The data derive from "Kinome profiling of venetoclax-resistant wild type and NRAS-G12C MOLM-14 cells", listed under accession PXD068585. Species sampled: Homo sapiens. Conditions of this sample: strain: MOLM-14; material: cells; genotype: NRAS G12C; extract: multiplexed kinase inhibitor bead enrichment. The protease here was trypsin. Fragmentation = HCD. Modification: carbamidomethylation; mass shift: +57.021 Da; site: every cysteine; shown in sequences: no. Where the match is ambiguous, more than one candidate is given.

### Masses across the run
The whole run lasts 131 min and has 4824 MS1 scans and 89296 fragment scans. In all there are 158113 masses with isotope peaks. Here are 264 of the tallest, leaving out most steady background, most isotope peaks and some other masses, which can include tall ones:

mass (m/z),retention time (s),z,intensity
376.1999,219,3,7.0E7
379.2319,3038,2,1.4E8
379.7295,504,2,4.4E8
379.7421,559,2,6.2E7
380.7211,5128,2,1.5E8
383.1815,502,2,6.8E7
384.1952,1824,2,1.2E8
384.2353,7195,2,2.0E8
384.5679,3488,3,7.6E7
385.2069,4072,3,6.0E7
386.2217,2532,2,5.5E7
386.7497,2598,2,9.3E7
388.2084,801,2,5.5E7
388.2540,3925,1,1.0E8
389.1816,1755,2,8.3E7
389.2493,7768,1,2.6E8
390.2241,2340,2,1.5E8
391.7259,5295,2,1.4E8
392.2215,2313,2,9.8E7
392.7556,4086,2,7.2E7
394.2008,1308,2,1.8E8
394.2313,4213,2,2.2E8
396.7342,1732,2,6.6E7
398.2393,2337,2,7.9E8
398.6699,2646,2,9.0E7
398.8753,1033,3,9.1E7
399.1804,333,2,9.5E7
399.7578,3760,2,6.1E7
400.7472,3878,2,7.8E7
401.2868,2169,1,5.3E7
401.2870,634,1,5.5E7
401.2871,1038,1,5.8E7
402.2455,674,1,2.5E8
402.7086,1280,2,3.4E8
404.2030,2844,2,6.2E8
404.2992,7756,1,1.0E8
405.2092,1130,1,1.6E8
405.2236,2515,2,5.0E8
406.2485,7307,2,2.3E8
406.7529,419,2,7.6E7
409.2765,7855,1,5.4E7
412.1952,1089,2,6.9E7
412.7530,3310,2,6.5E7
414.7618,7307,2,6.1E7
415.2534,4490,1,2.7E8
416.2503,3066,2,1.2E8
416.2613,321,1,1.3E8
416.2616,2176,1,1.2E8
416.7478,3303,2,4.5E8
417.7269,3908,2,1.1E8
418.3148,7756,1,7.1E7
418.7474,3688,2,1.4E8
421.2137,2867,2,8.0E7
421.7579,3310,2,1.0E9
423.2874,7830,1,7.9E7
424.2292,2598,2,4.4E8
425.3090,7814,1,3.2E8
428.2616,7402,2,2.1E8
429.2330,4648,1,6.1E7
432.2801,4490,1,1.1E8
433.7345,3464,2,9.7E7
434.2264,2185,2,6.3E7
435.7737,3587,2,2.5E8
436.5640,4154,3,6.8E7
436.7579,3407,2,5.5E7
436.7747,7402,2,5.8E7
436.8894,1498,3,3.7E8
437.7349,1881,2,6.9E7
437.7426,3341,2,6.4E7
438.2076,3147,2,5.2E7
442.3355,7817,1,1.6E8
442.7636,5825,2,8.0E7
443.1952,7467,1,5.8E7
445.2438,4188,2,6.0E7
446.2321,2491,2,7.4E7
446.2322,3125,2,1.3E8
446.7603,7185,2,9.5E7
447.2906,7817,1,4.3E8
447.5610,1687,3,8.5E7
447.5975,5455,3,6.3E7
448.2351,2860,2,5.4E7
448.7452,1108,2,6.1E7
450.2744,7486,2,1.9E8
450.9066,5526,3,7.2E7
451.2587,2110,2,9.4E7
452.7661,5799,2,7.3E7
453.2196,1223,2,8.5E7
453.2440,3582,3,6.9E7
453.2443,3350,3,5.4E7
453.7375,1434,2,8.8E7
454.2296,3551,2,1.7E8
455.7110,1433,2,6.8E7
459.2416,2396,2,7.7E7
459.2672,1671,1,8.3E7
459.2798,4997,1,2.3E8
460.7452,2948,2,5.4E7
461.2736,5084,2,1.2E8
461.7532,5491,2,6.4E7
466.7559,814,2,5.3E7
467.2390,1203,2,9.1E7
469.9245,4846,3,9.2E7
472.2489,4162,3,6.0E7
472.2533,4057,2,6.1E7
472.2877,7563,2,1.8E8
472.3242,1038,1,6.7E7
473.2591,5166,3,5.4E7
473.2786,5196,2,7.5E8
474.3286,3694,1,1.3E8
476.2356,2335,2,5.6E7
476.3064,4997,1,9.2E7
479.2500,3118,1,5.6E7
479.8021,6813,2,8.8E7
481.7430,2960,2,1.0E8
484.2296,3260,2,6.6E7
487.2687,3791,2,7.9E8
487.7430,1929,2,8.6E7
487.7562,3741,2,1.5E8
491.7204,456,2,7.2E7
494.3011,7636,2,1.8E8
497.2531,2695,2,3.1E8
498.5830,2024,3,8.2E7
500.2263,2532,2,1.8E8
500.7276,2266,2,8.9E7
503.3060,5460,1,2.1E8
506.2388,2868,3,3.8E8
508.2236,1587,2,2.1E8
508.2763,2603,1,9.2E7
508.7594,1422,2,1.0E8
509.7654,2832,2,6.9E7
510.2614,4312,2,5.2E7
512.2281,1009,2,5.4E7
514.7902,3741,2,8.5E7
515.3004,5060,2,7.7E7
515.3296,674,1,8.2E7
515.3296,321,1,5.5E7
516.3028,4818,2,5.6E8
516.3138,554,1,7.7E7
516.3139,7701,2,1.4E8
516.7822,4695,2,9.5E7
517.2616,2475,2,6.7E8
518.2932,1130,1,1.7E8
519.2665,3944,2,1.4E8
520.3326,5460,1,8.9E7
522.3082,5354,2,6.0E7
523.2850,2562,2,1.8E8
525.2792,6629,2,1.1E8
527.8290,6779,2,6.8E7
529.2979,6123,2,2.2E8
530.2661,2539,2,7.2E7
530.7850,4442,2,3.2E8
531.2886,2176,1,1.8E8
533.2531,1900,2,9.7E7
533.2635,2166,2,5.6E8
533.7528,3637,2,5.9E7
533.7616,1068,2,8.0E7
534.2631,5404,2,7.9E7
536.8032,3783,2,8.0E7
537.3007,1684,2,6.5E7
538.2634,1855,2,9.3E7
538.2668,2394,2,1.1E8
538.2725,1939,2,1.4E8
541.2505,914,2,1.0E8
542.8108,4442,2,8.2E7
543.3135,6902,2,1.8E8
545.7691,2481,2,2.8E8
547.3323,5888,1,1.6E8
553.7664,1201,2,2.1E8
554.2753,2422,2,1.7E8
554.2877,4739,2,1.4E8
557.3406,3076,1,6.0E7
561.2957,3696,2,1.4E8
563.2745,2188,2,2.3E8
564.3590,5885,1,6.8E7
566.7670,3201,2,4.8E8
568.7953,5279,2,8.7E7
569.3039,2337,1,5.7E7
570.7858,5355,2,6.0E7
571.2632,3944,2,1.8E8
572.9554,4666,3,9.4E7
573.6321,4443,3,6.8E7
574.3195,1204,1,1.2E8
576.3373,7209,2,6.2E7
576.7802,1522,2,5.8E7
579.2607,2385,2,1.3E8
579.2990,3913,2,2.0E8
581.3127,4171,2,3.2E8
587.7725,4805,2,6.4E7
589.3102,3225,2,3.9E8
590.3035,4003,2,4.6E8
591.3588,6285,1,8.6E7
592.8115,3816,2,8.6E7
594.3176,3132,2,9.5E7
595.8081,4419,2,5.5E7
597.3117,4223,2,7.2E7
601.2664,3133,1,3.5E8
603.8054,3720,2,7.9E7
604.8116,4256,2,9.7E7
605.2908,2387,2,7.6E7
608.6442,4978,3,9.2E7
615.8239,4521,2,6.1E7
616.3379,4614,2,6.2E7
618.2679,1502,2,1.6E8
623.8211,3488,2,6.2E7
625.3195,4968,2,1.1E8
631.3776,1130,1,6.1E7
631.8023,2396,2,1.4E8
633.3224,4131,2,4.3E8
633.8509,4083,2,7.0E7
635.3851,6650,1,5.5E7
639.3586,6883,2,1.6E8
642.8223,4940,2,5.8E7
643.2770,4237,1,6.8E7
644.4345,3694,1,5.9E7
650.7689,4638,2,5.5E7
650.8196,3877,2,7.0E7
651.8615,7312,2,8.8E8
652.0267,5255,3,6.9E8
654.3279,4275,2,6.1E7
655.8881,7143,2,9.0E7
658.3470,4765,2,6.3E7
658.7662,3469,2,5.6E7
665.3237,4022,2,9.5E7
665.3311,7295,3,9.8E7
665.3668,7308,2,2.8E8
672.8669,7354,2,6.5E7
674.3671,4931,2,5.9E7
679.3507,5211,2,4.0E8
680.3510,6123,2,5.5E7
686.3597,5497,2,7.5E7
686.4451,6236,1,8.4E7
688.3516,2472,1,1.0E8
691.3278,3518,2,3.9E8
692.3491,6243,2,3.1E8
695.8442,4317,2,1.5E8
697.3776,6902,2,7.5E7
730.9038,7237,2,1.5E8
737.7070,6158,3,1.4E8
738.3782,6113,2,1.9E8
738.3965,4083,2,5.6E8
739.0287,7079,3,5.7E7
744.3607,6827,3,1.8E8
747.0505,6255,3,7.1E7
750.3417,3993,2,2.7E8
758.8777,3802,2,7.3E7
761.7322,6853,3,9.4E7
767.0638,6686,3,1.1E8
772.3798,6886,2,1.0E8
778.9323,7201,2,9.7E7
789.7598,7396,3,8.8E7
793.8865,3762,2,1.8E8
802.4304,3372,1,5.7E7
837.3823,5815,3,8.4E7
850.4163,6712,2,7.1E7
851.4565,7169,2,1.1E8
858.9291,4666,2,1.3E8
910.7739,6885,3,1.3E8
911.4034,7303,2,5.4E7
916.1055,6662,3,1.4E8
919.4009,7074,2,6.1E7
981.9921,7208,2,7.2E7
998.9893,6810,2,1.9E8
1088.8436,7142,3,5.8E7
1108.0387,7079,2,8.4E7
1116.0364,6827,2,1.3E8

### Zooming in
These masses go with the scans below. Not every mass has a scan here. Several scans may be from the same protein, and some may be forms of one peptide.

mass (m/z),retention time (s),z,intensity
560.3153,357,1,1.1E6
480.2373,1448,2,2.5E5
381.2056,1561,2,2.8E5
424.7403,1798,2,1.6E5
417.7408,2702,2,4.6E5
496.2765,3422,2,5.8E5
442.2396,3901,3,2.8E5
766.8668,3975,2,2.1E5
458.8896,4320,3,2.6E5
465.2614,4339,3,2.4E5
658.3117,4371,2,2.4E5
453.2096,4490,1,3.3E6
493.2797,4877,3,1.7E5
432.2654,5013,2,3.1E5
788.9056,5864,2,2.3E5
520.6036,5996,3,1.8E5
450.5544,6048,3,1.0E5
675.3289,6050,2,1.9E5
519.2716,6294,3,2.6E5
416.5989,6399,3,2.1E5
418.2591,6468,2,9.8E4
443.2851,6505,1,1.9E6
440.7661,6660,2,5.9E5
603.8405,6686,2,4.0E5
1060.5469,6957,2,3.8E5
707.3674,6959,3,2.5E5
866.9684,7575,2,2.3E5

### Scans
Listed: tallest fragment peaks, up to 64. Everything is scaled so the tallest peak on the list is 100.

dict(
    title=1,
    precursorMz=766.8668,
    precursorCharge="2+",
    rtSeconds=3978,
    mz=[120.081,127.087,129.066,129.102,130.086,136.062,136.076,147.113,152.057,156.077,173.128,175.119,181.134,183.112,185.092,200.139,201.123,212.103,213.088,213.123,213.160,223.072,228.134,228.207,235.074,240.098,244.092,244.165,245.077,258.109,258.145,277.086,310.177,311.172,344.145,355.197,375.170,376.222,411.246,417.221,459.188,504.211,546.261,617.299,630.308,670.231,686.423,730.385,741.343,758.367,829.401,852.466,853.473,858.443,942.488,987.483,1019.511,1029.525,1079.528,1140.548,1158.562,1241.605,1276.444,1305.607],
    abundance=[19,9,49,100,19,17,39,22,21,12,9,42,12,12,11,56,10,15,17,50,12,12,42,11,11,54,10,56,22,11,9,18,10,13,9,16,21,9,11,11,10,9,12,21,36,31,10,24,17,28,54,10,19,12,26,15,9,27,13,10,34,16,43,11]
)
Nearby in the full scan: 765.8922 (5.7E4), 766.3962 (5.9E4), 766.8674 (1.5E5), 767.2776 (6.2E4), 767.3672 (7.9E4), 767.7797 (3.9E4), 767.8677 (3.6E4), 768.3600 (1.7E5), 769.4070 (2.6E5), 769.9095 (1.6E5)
What it could be:
* NLM[+15.9949]ESLAQGAEEPK - very high, 99%
Peak annotations: 129.10 y(1)-H2O, 130.09 y(1)-NH3, 147.11 y(1), 200.14 a(2), 228.13 b(2), 240.10 int. GAE-H2O, 244.17 y(2), 258.11 int. GAE, 311.17 b(3)-CH4SO, 355.20 y(3)-H2O, 375.17 b(3), 504.21 b(4), 630.31 y(6), 741.34 y(7)-NH3, 758.37 y(7), 829.40 y(8), 942.49 y(9), 1029.53 y(10), 1140.55 y(11)-H2O, 1158.56 y(11), 1241.61 y(12)-CH4SO, 1305.61 y(12)

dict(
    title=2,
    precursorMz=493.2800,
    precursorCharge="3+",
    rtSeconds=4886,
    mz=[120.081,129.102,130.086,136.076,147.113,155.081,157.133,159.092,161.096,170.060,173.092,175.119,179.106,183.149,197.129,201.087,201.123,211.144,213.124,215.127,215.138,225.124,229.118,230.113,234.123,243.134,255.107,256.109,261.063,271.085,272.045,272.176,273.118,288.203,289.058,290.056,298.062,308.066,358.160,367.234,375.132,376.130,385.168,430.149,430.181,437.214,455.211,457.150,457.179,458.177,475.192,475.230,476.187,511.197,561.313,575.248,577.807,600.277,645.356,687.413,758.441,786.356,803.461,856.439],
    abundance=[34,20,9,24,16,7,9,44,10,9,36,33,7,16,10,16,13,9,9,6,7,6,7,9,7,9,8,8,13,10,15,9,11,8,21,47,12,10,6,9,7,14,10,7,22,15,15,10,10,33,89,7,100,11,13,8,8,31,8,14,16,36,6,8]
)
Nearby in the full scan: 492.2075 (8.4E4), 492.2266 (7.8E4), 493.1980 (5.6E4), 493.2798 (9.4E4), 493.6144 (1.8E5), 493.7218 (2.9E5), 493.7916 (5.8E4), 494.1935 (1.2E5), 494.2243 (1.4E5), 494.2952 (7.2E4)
What it could be:
* LPLAQVSAHPW[+3.9949]VR - low, 40%
* another sequence or form - low, 60%
Peak annotations: 159.09 imm. W, 175.12 y(1), 183.15 a(2), 211.14 b(2), 561.31 y(4), 577.81 y(10)²⁺, 856.44 y(7)

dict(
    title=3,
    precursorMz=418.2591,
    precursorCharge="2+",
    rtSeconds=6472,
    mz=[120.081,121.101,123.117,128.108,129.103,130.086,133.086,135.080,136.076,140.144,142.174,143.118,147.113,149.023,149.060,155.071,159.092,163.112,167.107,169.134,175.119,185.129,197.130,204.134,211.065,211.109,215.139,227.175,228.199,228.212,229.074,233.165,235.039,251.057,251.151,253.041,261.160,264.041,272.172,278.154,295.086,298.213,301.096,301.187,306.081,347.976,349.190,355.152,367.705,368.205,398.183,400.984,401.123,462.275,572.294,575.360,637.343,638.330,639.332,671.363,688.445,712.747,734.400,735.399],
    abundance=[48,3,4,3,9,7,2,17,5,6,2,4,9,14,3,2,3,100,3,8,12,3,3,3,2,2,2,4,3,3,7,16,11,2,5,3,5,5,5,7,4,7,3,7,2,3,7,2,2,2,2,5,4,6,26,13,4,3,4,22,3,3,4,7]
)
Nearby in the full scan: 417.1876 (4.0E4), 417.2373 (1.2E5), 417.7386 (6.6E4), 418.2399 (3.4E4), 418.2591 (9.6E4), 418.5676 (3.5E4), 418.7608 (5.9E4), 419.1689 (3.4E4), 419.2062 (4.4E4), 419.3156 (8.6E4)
What it could be:
* FLLLAMK - very high, 99%
Peak annotations: 120.08 imm. F, 129.10 y(1)-H2O, 130.09 y(1)-NH3, 147.11 y(1), 233.17 a(2), 261.16 b(2), 278.15 y(2), 298.21 int. LLA, 349.19 y(3), 462.28 y(4), 575.36 y(5), 688.45 y(6)

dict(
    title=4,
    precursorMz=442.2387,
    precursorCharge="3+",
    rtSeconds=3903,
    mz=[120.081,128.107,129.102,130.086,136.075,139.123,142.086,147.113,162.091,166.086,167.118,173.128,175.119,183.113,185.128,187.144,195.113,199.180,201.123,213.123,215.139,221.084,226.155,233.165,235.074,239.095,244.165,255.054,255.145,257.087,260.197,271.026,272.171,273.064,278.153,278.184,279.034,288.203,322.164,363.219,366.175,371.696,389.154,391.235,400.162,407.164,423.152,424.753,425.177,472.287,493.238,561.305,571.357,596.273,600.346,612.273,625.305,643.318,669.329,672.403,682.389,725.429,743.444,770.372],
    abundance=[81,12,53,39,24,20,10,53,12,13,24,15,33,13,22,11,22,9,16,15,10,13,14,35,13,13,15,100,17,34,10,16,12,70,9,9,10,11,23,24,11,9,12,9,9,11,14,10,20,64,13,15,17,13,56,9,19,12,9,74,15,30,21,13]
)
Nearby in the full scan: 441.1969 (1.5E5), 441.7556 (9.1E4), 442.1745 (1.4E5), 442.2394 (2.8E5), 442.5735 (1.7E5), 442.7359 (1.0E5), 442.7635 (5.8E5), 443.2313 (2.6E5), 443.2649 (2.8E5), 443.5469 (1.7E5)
What it could be:
* VM[+15.9949]IDHIPNTIR - very low, 30%
* TVSYTTEVSLPK - very low, 5%
* another sequence or form - moderate, 65%
Peak annotations for the first candidate: 175.12 y(1), 183.11 b(2)-CH4SO, 288.20 y(2), 600.35 y(5), 612.27 b(5)

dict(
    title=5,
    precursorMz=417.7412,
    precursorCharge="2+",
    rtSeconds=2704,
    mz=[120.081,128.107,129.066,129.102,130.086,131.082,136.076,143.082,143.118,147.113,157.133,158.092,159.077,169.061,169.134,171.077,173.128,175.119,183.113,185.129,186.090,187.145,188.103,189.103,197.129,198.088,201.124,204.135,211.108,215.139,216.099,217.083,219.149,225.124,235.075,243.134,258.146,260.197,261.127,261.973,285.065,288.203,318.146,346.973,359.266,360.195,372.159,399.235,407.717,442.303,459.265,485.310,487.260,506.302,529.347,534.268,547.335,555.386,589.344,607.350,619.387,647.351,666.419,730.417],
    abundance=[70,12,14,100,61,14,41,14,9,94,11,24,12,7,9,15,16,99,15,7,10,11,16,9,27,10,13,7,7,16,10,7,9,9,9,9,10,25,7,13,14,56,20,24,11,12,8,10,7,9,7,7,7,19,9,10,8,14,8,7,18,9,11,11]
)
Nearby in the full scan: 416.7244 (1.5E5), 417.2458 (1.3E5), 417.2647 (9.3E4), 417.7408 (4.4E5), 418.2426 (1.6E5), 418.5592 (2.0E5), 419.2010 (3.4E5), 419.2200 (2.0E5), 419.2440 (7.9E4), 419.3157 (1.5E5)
What it could be:
* NTLM[+15.9949]VIK - very high, 99%
Peak annotations: 129.10 y(1)-H2O, 130.09 y(1)-NH3, 147.11 y(1), 188.10 a(2), 198.09 b(2)-H2O, 216.10 b(2), 260.20 y(2), 359.27 y(3), 360.20 int. LM[+15.9949]V, 442.30 y(4)-CH4SO, 506.30 y(4), 555.39 y(5)-CH4SO, 619.39 y(5)

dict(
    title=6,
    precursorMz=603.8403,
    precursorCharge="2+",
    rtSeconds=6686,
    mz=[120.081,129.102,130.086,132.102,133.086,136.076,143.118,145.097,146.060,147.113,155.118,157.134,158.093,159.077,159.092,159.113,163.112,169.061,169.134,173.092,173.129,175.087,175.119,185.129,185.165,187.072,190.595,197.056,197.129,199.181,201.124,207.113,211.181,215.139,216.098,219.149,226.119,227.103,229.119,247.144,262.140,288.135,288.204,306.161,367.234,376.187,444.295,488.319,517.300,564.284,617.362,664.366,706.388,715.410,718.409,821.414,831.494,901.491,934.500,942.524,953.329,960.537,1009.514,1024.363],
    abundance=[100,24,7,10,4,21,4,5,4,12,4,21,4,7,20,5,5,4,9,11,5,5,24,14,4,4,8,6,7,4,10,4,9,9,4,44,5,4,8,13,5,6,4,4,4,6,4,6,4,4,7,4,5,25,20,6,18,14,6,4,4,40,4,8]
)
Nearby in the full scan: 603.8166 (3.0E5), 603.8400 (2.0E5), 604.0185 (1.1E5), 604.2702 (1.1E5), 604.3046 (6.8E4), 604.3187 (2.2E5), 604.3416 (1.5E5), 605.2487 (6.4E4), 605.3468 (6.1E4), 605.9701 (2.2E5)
What it could be:
* FVELTESLLR - very high, 99%
Peak annotations: 120.08 imm. F, 158.09 y(1)-NH3, 173.13 int. SL-CO, 175.12 y(1), 197.13 int. LT-H2O, 201.12 int. SL, 215.14 int. LT, 219.15 a(2), 229.12 int. VE, 247.14 b(2), 288.20 y(2), 376.19 b(3), 488.32 y(4), 617.36 y(5), 718.41 y(6), 831.49 y(7), 942.52 y(8)-H2O, 960.54 y(8)

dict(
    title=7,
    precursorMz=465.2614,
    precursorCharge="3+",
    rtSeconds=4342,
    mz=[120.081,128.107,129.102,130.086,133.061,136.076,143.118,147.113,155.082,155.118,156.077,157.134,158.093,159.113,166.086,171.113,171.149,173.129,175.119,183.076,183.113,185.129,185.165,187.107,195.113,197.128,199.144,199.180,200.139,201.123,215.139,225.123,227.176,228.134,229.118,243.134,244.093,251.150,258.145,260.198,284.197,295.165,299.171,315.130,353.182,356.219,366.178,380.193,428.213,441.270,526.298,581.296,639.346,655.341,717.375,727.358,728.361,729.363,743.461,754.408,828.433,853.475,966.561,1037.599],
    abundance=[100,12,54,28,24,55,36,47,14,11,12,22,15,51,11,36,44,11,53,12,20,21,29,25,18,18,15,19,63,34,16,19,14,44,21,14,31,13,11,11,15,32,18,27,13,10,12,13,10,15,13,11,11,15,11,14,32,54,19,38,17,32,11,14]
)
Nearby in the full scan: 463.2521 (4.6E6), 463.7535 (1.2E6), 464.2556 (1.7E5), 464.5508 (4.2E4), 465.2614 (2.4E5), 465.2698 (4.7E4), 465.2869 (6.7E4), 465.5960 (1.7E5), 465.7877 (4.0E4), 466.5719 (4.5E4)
What it could be:
* LDQALVVEHIEK - very high, 99%
Peak annotations: 129.10 y(1)-H2O, 130.09 y(1)-NH3, 147.11 y(1), 201.12 a(2), 229.12 b(2), 258.15 y(2)-H2O, 428.21 b(4), 526.30 y(4), 655.34 y(5), 754.41 y(6), 853.48 y(7), 966.56 y(8), 1037.60 y(9)

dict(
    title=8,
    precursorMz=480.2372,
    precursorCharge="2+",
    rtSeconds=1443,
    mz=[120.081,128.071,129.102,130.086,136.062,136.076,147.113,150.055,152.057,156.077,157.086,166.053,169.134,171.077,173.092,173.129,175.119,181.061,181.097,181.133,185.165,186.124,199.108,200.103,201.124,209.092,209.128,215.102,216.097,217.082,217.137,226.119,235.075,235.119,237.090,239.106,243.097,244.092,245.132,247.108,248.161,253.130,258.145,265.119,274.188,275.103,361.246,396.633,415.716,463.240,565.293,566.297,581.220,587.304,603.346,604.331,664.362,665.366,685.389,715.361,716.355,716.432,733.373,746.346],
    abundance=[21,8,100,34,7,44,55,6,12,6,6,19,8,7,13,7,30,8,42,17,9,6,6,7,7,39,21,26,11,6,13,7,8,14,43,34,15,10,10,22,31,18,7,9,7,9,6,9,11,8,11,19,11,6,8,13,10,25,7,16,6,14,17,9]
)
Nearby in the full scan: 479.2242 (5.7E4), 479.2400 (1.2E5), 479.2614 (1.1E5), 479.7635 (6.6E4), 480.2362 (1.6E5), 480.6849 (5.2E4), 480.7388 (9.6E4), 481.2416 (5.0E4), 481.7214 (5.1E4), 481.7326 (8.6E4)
What it could be:
* EPENELTK - very high, 99%
Peak annotations: 129.10 y(1)-H2O, 130.09 y(1)-NH3, 147.11 y(1), 199.11 a(2), 209.09 b(2)-H2O, 248.16 y(2), 361.25 y(3), 415.72 y(7)²⁺, 581.22 b(5)-H2O, 587.30 y(5)-NH3, 604.33 y(5), 715.36 y(6)-H2O, 733.37 y(6)

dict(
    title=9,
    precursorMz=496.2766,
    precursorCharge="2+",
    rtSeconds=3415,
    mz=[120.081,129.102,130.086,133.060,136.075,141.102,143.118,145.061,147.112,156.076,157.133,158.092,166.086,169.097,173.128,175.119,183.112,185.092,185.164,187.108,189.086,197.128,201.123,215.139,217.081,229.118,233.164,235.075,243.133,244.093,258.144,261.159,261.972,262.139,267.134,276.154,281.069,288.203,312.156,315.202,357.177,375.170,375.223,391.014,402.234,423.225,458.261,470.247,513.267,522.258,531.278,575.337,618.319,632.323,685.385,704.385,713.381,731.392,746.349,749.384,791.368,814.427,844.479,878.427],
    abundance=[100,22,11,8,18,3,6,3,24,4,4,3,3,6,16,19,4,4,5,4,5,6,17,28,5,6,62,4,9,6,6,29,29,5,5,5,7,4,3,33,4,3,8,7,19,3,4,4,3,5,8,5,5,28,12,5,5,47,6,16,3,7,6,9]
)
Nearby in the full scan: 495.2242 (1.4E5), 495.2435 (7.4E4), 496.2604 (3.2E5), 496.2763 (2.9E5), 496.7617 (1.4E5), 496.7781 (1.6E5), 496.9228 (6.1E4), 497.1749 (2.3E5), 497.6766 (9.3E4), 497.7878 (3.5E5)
What it could be:
* FLVTESPAK - very high, 99%
Peak annotations: 120.08 imm. F, 129.10 y(1)-H2O, 130.09 y(1)-NH3, 141.10 int. PA-CO, 147.11 y(1), 169.10 int. PA, 185.09 int. SP, 189.09 int. ES-CO, 201.12 y(2)-NH3, 217.08 int. ES, 233.16 a(2), 261.16 b(2), 315.20 y(3), 402.23 y(4), 513.27 y(5)-H2O, 531.28 y(5), 632.32 y(6), 713.38 y(7)-H2O, 731.39 y(7), 844.48 y(8)
Likely co-fragmented peptide: LENLM[+15.9949]LDK, 2+, precursor 496.26. Ions: 243.13 b(2), 262.14 y(2), 357.18 b(3), 375.22 y(3), 522.26 y(4), 749.38 y(6), 878.43 y(7)

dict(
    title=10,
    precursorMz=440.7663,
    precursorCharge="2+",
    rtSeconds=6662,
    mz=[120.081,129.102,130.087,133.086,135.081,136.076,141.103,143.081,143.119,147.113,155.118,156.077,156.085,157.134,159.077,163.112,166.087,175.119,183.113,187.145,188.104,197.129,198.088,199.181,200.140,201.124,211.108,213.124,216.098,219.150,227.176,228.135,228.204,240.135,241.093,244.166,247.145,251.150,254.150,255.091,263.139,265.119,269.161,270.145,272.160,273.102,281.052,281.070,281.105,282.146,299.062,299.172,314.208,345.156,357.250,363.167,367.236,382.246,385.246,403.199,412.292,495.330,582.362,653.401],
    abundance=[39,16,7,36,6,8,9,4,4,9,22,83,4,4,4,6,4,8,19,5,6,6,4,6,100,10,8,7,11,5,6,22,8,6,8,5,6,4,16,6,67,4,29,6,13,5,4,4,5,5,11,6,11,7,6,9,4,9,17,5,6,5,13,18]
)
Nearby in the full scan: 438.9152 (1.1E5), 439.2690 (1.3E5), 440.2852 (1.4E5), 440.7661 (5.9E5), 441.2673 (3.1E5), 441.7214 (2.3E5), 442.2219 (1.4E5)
What it could be:
* NLASLLLH - very high, 99%
Peak annotations: 156.08 y(1), 200.14 a(2), 211.11 b(2)-NH3, 228.14 b(2), 251.15 y(2)-H2O, 254.15 int. LAS-H2O, 269.16 y(2), 272.16 int. LAS, 282.15 b(3)-NH3, 299.17 b(3), 314.21 int. SLL, 382.25 y(3), 385.25 int. LASL, 495.33 y(4), 582.36 y(5), 653.40 y(6)

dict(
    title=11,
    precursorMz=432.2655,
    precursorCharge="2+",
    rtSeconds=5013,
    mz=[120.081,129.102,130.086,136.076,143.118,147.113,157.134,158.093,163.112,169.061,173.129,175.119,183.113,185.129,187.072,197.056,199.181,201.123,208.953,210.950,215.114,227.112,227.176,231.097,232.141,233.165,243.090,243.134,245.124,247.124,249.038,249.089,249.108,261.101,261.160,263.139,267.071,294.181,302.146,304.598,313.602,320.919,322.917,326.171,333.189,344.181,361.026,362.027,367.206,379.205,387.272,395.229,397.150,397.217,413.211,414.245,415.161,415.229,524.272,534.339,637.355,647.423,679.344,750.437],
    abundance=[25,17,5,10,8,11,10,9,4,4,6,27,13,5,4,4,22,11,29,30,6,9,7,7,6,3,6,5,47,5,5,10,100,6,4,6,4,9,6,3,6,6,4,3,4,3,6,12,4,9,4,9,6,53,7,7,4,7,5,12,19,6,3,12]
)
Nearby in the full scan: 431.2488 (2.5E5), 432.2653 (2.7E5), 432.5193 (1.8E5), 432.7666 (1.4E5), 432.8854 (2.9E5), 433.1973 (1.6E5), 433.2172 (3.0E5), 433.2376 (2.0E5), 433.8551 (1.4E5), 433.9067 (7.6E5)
What it could be:
* ILLETFK - high, 95%
Peak annotations: 120.08 imm. F, 129.10 y(1)-H2O, 130.09 y(1)-NH3, 147.11 y(1), 199.18 a(2), 227.18 b(2), 294.18 y(2), 367.21 y(6)-NH3²⁺, 395.23 y(3), 524.27 y(4), 637.36 y(5), 750.44 y(6)

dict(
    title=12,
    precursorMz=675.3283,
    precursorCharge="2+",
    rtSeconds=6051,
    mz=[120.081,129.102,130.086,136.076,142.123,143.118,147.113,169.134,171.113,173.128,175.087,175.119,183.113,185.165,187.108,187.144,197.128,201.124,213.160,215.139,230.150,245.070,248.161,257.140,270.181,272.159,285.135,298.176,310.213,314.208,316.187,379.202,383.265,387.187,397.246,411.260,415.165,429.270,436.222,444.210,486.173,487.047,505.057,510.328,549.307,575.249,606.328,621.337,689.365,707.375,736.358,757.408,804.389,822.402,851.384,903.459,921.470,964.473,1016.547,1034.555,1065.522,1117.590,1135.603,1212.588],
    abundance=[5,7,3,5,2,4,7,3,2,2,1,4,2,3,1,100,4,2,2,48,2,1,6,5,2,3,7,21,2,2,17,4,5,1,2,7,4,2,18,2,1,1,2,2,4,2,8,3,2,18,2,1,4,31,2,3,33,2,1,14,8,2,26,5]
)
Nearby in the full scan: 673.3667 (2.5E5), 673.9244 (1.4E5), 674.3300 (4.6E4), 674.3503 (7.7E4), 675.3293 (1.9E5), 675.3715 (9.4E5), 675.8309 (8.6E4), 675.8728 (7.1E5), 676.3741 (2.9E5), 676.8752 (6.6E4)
What it could be:
* HFTIDDFEIGR - high, 90%
Peak annotations: 120.08 imm. F, 175.12 y(1), 257.14 a(2), 285.14 b(2), 621.34 y(5), 736.36 y(6), 851.38 y(7), 964.47 y(8), 1065.52 y(9), 1212.59 y(10)

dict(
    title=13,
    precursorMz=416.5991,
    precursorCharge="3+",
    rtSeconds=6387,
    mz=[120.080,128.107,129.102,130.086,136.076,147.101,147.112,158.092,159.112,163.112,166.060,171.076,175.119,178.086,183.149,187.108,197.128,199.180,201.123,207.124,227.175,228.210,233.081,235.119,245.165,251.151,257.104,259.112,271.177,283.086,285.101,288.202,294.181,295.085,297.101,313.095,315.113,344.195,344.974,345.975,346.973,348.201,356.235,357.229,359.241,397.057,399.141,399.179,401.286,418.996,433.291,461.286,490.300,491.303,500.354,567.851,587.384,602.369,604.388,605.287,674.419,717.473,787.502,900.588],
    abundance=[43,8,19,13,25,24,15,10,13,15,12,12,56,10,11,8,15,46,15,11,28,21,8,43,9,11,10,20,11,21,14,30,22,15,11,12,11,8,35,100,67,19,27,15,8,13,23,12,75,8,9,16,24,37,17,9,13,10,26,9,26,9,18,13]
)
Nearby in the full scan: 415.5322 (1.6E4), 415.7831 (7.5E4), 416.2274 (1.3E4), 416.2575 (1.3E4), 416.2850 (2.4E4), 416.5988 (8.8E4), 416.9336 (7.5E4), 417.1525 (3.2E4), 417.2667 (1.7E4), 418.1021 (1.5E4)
What it could be:
* IPHLISSVLLR - very high, 99%
Peak annotations: 158.09 y(1)-NH3, 175.12 y(1), 183.15 a(2), 271.18 y(2)-NH3, 288.20 y(2), 348.20 b(3), 401.29 y(3), 433.29 a(4), 461.29 b(4), 500.35 y(4), 567.85 y(10)²⁺, 587.38 y(5), 674.42 y(6), 787.50 y(7), 900.59 y(8)

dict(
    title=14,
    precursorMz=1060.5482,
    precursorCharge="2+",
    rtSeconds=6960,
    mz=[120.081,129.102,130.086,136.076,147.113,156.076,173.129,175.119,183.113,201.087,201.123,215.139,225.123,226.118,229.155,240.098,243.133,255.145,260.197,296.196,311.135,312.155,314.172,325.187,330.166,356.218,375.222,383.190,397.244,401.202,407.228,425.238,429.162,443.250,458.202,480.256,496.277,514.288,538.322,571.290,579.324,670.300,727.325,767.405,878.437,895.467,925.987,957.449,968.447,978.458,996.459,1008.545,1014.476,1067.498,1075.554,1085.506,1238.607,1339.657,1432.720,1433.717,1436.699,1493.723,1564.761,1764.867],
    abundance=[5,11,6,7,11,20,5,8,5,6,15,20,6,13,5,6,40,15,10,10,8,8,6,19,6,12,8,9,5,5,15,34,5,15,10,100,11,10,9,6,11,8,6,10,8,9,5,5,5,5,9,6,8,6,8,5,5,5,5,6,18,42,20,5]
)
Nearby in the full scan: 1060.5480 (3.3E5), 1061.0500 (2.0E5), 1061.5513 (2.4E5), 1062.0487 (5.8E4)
What it could be:
* ELISLAGPTDDIQSTVPQVH - very high, 99%
Peak annotations: 156.08 y(1), 173.13 int. IS-CO, 183.11 int. IS-H2O, 201.12 int. IS, 215.14 a(2), 225.12 b(2)-H2O, 226.12 int. PQ, 243.13 b(2), 255.15 y(2), 325.19 int. VPQ, 356.22 b(3), 425.24 b(4)-H2O, 429.16 int. PTDD, 443.25 b(4), 480.26 y(4), 538.32 b(5)-H2O, 579.32 y(5), 670.30 int. PTDDIQ, 767.41 y(7), 878.44 y(8)-NH3, 895.47 y(8), 1008.55 y(9), 1238.61 y(11), 1339.66 y(12), 1436.70 y(13), 1493.72 y(14), 1564.76 y(15), 1764.87 y(17)

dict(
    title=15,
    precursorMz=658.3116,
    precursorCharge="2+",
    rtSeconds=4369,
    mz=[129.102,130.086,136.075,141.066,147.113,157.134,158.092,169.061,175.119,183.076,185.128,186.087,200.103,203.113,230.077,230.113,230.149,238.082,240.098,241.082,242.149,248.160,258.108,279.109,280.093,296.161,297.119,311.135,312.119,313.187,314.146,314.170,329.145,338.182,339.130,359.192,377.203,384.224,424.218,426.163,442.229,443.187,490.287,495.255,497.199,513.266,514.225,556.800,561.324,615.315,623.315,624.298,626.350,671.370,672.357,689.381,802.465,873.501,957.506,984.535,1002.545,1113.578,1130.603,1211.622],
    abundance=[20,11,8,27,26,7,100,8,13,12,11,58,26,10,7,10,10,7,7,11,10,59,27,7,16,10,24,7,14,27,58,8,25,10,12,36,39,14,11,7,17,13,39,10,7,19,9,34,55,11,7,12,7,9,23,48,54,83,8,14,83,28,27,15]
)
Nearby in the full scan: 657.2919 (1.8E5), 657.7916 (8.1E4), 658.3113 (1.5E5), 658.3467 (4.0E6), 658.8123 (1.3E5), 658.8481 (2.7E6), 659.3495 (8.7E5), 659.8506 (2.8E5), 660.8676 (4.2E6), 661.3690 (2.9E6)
What it could be:
* DNEQTIGFYTK - high, 90%
Peak annotations: 129.10 y(1)-H2O, 130.09 y(1)-NH3, 136.08 imm. Y, 147.11 y(1), 230.08 b(2), 230.15 y(2)-H2O, 248.16 y(2), 615.32 y(5), 957.51 y(8)
Likely co-fragmented peptide: NAQEALQAIETK, 2+, precursor 658.35. Ions: 186.09 b(2), 314.15 b(3), 377.20 y(3), 443.19 b(4), 490.29 y(4), 514.23 b(5), 561.32 y(5), 689.38 y(6), 802.47 y(7), 873.50 y(8), 1002.55 y(9), 1130.60 y(10)

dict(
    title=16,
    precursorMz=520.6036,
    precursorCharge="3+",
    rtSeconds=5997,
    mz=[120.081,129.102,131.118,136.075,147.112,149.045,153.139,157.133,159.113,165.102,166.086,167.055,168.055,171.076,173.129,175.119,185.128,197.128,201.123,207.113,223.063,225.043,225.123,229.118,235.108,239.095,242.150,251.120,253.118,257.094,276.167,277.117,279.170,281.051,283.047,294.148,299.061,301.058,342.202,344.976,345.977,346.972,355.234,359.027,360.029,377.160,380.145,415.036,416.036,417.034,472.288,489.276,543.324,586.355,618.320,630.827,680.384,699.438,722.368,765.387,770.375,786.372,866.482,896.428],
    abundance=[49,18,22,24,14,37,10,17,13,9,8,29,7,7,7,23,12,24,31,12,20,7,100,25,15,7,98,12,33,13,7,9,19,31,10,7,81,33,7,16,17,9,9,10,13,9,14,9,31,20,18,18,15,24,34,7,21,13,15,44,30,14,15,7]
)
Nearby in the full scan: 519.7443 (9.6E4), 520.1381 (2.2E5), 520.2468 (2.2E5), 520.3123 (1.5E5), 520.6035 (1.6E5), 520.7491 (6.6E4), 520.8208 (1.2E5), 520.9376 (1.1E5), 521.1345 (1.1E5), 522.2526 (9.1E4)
What it could be:
* IADFGW[+3.9949]SVHAPSLR - low, 40%
* another sequence or form - low, 60%
Peak annotations: 120.08 imm. F, 157.13 a(2), 175.12 y(1), 185.13 b(2), 472.29 y(4), 543.32 y(5), 630.83 y(11)²⁺, 680.38 y(6), 866.48 y(8)

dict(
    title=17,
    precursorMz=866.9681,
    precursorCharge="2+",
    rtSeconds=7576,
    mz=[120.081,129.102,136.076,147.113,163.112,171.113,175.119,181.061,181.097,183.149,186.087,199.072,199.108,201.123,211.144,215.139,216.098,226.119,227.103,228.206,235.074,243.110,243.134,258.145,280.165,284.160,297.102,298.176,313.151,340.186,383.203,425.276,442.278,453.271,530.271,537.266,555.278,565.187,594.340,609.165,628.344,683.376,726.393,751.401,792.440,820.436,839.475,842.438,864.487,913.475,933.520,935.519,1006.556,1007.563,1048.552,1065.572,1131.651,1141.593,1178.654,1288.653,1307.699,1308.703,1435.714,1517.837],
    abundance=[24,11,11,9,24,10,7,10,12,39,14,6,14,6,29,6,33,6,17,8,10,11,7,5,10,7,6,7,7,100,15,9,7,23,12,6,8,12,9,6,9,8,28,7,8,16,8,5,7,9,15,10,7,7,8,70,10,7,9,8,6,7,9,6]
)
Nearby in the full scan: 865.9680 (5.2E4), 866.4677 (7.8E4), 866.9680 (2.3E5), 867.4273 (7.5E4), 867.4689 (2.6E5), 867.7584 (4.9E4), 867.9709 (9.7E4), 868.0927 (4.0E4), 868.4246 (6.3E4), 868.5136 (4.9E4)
What it could be:
* SQPIEIPELPVFHLN - very high, 99%
Peak annotations: 120.08 imm. F, 199.07 b(2)-NH3, 216.10 b(2), 313.15 b(3), 340.19 int. PIE, 383.20 y(3), 453.27 int. PIEI, 530.27 y(4), 537.27 b(5)-H2O, 555.28 b(5), 594.34 int. PVFHL, 683.38 int. PELPVF, 726.39 y(6), 839.48 y(7), 1048.55 y(9)-NH3, 1065.57 y(9), 1178.65 y(10), 1307.70 y(11), 1308.70 y(11) 13C, 1517.84 y(13)

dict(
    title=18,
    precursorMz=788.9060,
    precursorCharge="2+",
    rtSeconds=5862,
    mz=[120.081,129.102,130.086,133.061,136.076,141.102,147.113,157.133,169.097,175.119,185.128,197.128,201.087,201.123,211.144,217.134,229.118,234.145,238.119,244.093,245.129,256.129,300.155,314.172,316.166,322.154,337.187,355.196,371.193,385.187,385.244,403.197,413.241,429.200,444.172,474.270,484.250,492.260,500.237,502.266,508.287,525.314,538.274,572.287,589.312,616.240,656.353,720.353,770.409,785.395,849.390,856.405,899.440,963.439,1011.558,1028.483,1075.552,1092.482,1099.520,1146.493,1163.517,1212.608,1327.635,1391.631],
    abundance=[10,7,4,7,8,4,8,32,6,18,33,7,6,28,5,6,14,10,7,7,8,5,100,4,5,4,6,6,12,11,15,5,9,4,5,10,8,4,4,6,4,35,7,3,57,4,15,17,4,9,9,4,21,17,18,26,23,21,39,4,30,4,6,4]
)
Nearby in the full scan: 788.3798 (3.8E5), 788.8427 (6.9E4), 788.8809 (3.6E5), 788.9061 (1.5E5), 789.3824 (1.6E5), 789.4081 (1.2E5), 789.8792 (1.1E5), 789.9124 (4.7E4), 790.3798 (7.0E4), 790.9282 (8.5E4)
What it could be:
* FPASVPM[+15.9949]GAQDLISK - high, 90%
Peak annotations: 120.08 imm. F, 129.10 y(1)-H2O, 130.09 y(1)-NH3, 147.11 y(1), 217.13 a(2), 234.15 y(2), 245.13 b(2), 316.17 b(3), 385.19 b(4)-H2O, 403.20 b(4), 474.27 a(5), 484.25 b(5)-H2O, 502.27 b(5), 538.27 y(10)²⁺, 856.41 b(9)-H2O, 1075.55 y(10)

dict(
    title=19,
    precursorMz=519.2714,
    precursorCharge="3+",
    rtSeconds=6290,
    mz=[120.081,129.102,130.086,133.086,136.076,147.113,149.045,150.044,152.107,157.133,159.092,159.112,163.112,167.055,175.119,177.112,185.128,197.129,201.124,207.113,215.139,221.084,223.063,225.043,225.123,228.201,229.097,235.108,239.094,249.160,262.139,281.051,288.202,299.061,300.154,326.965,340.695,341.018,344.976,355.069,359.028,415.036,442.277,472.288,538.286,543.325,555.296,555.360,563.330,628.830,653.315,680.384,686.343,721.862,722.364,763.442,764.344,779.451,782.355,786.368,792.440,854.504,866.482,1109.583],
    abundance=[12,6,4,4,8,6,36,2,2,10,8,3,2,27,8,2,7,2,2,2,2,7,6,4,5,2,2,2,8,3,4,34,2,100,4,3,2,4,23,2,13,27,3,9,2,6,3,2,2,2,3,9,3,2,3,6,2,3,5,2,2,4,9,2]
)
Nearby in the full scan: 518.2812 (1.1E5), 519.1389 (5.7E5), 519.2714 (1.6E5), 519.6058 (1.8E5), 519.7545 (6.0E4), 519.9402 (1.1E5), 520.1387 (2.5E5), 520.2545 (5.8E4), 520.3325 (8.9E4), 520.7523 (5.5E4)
What it could be:
* IADFGWSVHAPSLR - very high, 99%
Peak annotations: 120.08 imm. F, 157.13 a(2), 159.09 imm. W, 175.12 y(1), 185.13 b(2), 288.20 y(2), 300.15 b(3), 340.70 y(6)²⁺, 472.29 y(4), 543.33 y(5), 555.30 y(10)²⁺, 628.83 y(11)²⁺, 680.38 y(6), 686.34 y(12)²⁺, 721.86 y(13)²⁺, 722.36 y(13)²⁺ 13C, 779.45 y(7), 866.48 y(8), 1109.58 y(10)

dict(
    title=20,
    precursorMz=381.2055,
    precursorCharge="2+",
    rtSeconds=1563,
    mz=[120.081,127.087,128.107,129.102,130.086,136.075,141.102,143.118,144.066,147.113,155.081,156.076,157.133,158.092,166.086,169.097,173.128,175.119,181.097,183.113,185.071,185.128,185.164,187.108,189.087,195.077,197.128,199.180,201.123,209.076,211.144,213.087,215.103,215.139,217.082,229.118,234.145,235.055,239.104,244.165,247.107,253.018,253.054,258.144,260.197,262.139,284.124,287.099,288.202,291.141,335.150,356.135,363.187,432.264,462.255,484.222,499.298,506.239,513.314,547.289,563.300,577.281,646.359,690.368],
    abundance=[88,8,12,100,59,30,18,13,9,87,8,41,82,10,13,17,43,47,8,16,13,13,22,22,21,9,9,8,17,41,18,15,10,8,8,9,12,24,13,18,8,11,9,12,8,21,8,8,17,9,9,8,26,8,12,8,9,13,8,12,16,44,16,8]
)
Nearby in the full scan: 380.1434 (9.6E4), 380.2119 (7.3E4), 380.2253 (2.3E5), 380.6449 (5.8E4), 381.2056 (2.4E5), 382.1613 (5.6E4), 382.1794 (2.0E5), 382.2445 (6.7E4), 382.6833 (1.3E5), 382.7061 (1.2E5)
What it could be:
* ALDVTDK - very high, 99%
Peak annotations: 129.10 y(1)-H2O, 130.09 y(1)-NH3, 147.11 y(1), 157.13 a(2), 185.13 b(2), 262.14 y(2), 363.19 y(3), 462.26 y(4), 577.28 y(5), 690.37 y(6)

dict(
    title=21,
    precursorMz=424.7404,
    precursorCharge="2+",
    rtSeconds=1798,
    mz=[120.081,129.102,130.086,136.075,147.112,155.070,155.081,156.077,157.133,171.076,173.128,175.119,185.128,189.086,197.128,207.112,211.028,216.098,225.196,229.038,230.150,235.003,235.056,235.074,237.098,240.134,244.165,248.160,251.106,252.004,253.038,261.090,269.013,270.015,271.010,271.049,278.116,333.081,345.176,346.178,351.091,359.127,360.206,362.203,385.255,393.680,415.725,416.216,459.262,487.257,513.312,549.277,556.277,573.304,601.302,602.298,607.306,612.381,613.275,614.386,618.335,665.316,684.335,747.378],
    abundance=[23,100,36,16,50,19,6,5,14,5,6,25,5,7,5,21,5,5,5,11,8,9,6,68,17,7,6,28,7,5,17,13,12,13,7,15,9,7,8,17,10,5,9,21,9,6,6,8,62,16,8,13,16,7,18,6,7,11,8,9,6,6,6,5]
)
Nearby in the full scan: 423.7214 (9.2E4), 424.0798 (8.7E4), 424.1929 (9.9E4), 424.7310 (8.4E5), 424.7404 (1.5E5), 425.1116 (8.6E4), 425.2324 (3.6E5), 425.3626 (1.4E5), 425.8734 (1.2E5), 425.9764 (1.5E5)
What it could be:
* [+42.0106]-GHVQPIR - very low, 30%
* another sequence or form - moderate, 70%
Peak annotations: 175.12 y(1), 237.10 b(2), 385.26 y(3), 513.31 y(4), 612.38 y(5)

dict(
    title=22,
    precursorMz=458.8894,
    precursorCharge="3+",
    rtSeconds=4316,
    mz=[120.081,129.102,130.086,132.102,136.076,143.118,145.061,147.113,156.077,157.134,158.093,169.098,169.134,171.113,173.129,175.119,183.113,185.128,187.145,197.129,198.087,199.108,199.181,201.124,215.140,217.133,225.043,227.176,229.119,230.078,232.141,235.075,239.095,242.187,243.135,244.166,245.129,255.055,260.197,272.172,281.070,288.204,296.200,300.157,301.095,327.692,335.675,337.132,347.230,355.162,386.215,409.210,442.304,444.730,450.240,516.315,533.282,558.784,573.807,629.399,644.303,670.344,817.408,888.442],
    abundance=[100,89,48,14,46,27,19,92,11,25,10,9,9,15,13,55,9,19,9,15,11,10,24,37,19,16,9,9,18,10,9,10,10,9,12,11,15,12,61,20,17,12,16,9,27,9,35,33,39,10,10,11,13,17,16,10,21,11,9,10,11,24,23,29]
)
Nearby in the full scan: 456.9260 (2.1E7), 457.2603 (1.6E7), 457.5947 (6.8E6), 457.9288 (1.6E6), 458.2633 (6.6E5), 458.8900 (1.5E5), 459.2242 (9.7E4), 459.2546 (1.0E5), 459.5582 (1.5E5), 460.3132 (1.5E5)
What it could be:
* SGNDIAFHFNPR - very high, 99%
Peak annotations: 120.08 imm. F, 145.06 b(2), 158.09 y(1)-NH3, 175.12 y(1), 272.17 y(2), 300.16 int. DIA, 335.68 y(5)²⁺, 386.22 y(3), 409.21 y(6)²⁺, 444.73 y(7)²⁺, 533.28 y(4), 558.78 y(9)²⁺, 670.34 y(5), 817.41 y(6), 888.44 y(7)

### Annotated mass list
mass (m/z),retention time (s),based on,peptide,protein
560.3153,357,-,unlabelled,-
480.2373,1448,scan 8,EPENELTK,THADA
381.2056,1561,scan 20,ALDVTDK,FANCI
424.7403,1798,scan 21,[+42.0106]-GHVQPIR (only a guess),"RPS26P11 (or a close relative), if the peptide is right"
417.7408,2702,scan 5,NTLM[+15.9949]VIK,THADA
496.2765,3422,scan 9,FLVTESPAK,RASSF3
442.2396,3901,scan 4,VM[+15.9949]IDHIPNTIR (only a guess),"THADA, if the peptide is right"
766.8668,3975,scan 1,NLM[+15.9949]ESLAQGAEEPK,MAP3K5
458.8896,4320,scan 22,SGNDIAFHFNPR,LGALS9 (or a close relative)
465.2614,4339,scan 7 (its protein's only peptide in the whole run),LDQALVVEHIEK,RASGRP2 (rests on one peptide)
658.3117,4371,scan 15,DNEQTIGFYTK,MAP3K5
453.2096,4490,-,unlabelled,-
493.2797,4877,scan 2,LPLAQVSAHPW[+3.9949]VR (only a guess),"AURKB, if the peptide is right"
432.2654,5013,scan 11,ILLETFK,FANCI
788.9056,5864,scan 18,FPASVPM[+15.9949]GAQDLISK,AURKB
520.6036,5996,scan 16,IADFGW[+3.9949]SVHAPSLR (only a guess),"AURKB, if the peptide is right"
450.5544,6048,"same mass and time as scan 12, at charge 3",HFTIDDFEIGR,AURKB
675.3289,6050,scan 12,HFTIDDFEIGR,AURKB
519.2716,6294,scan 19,IADFGWSVHAPSLR,AURKB
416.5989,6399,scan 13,IPHLISSVLLR,THADA
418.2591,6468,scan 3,FLLLAMK,THADA
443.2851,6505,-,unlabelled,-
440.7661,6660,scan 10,NLASLLLH,THADA
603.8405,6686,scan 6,FVELTESLLR,THADA
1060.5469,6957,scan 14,ELISLAGPTDDIQSTVPQVH,THADA
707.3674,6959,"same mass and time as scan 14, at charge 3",ELISLAGPTDDIQSTVPQVH,THADA
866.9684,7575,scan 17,SQPIEIPELPVFHLN,MAP3K5

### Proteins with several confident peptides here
- Scans 1, 15 and 17: 3 peptides of Mitogen-activated protein kinase kinase kinase 5 (MAP3K5, Q99683). These scans cover residues 775-785, 1068-1081 and 1288-1302 of its 1374 residues.
- Scans 3, 5, 6, 8, 10, 13 and 14: 7 peptides of tRNA (32-2'-O)-methyltransferase regulator THADA (THADA, Q6YHU6). These scans cover residues 34-41, 269-279, 437-446, 711-718, 888-894, 1190-1209 and 1591-1597 of its 1953 residues. Scan 4 may belong here too.
- Scans 11 and 20: 2 peptides of Fanconi anemia group I protein (FANCI, Q9NVI1). These scans cover residues 425-431 and 933-939 of its 1328 residues.
- Scans 12, 18 and 19: 3 peptides of Aurora kinase B (AURKB, Q96GD4). These scans cover residues 71-81, 216-229 and 292-306 of its 344 residues. Scans 2 and 16 may belong here too.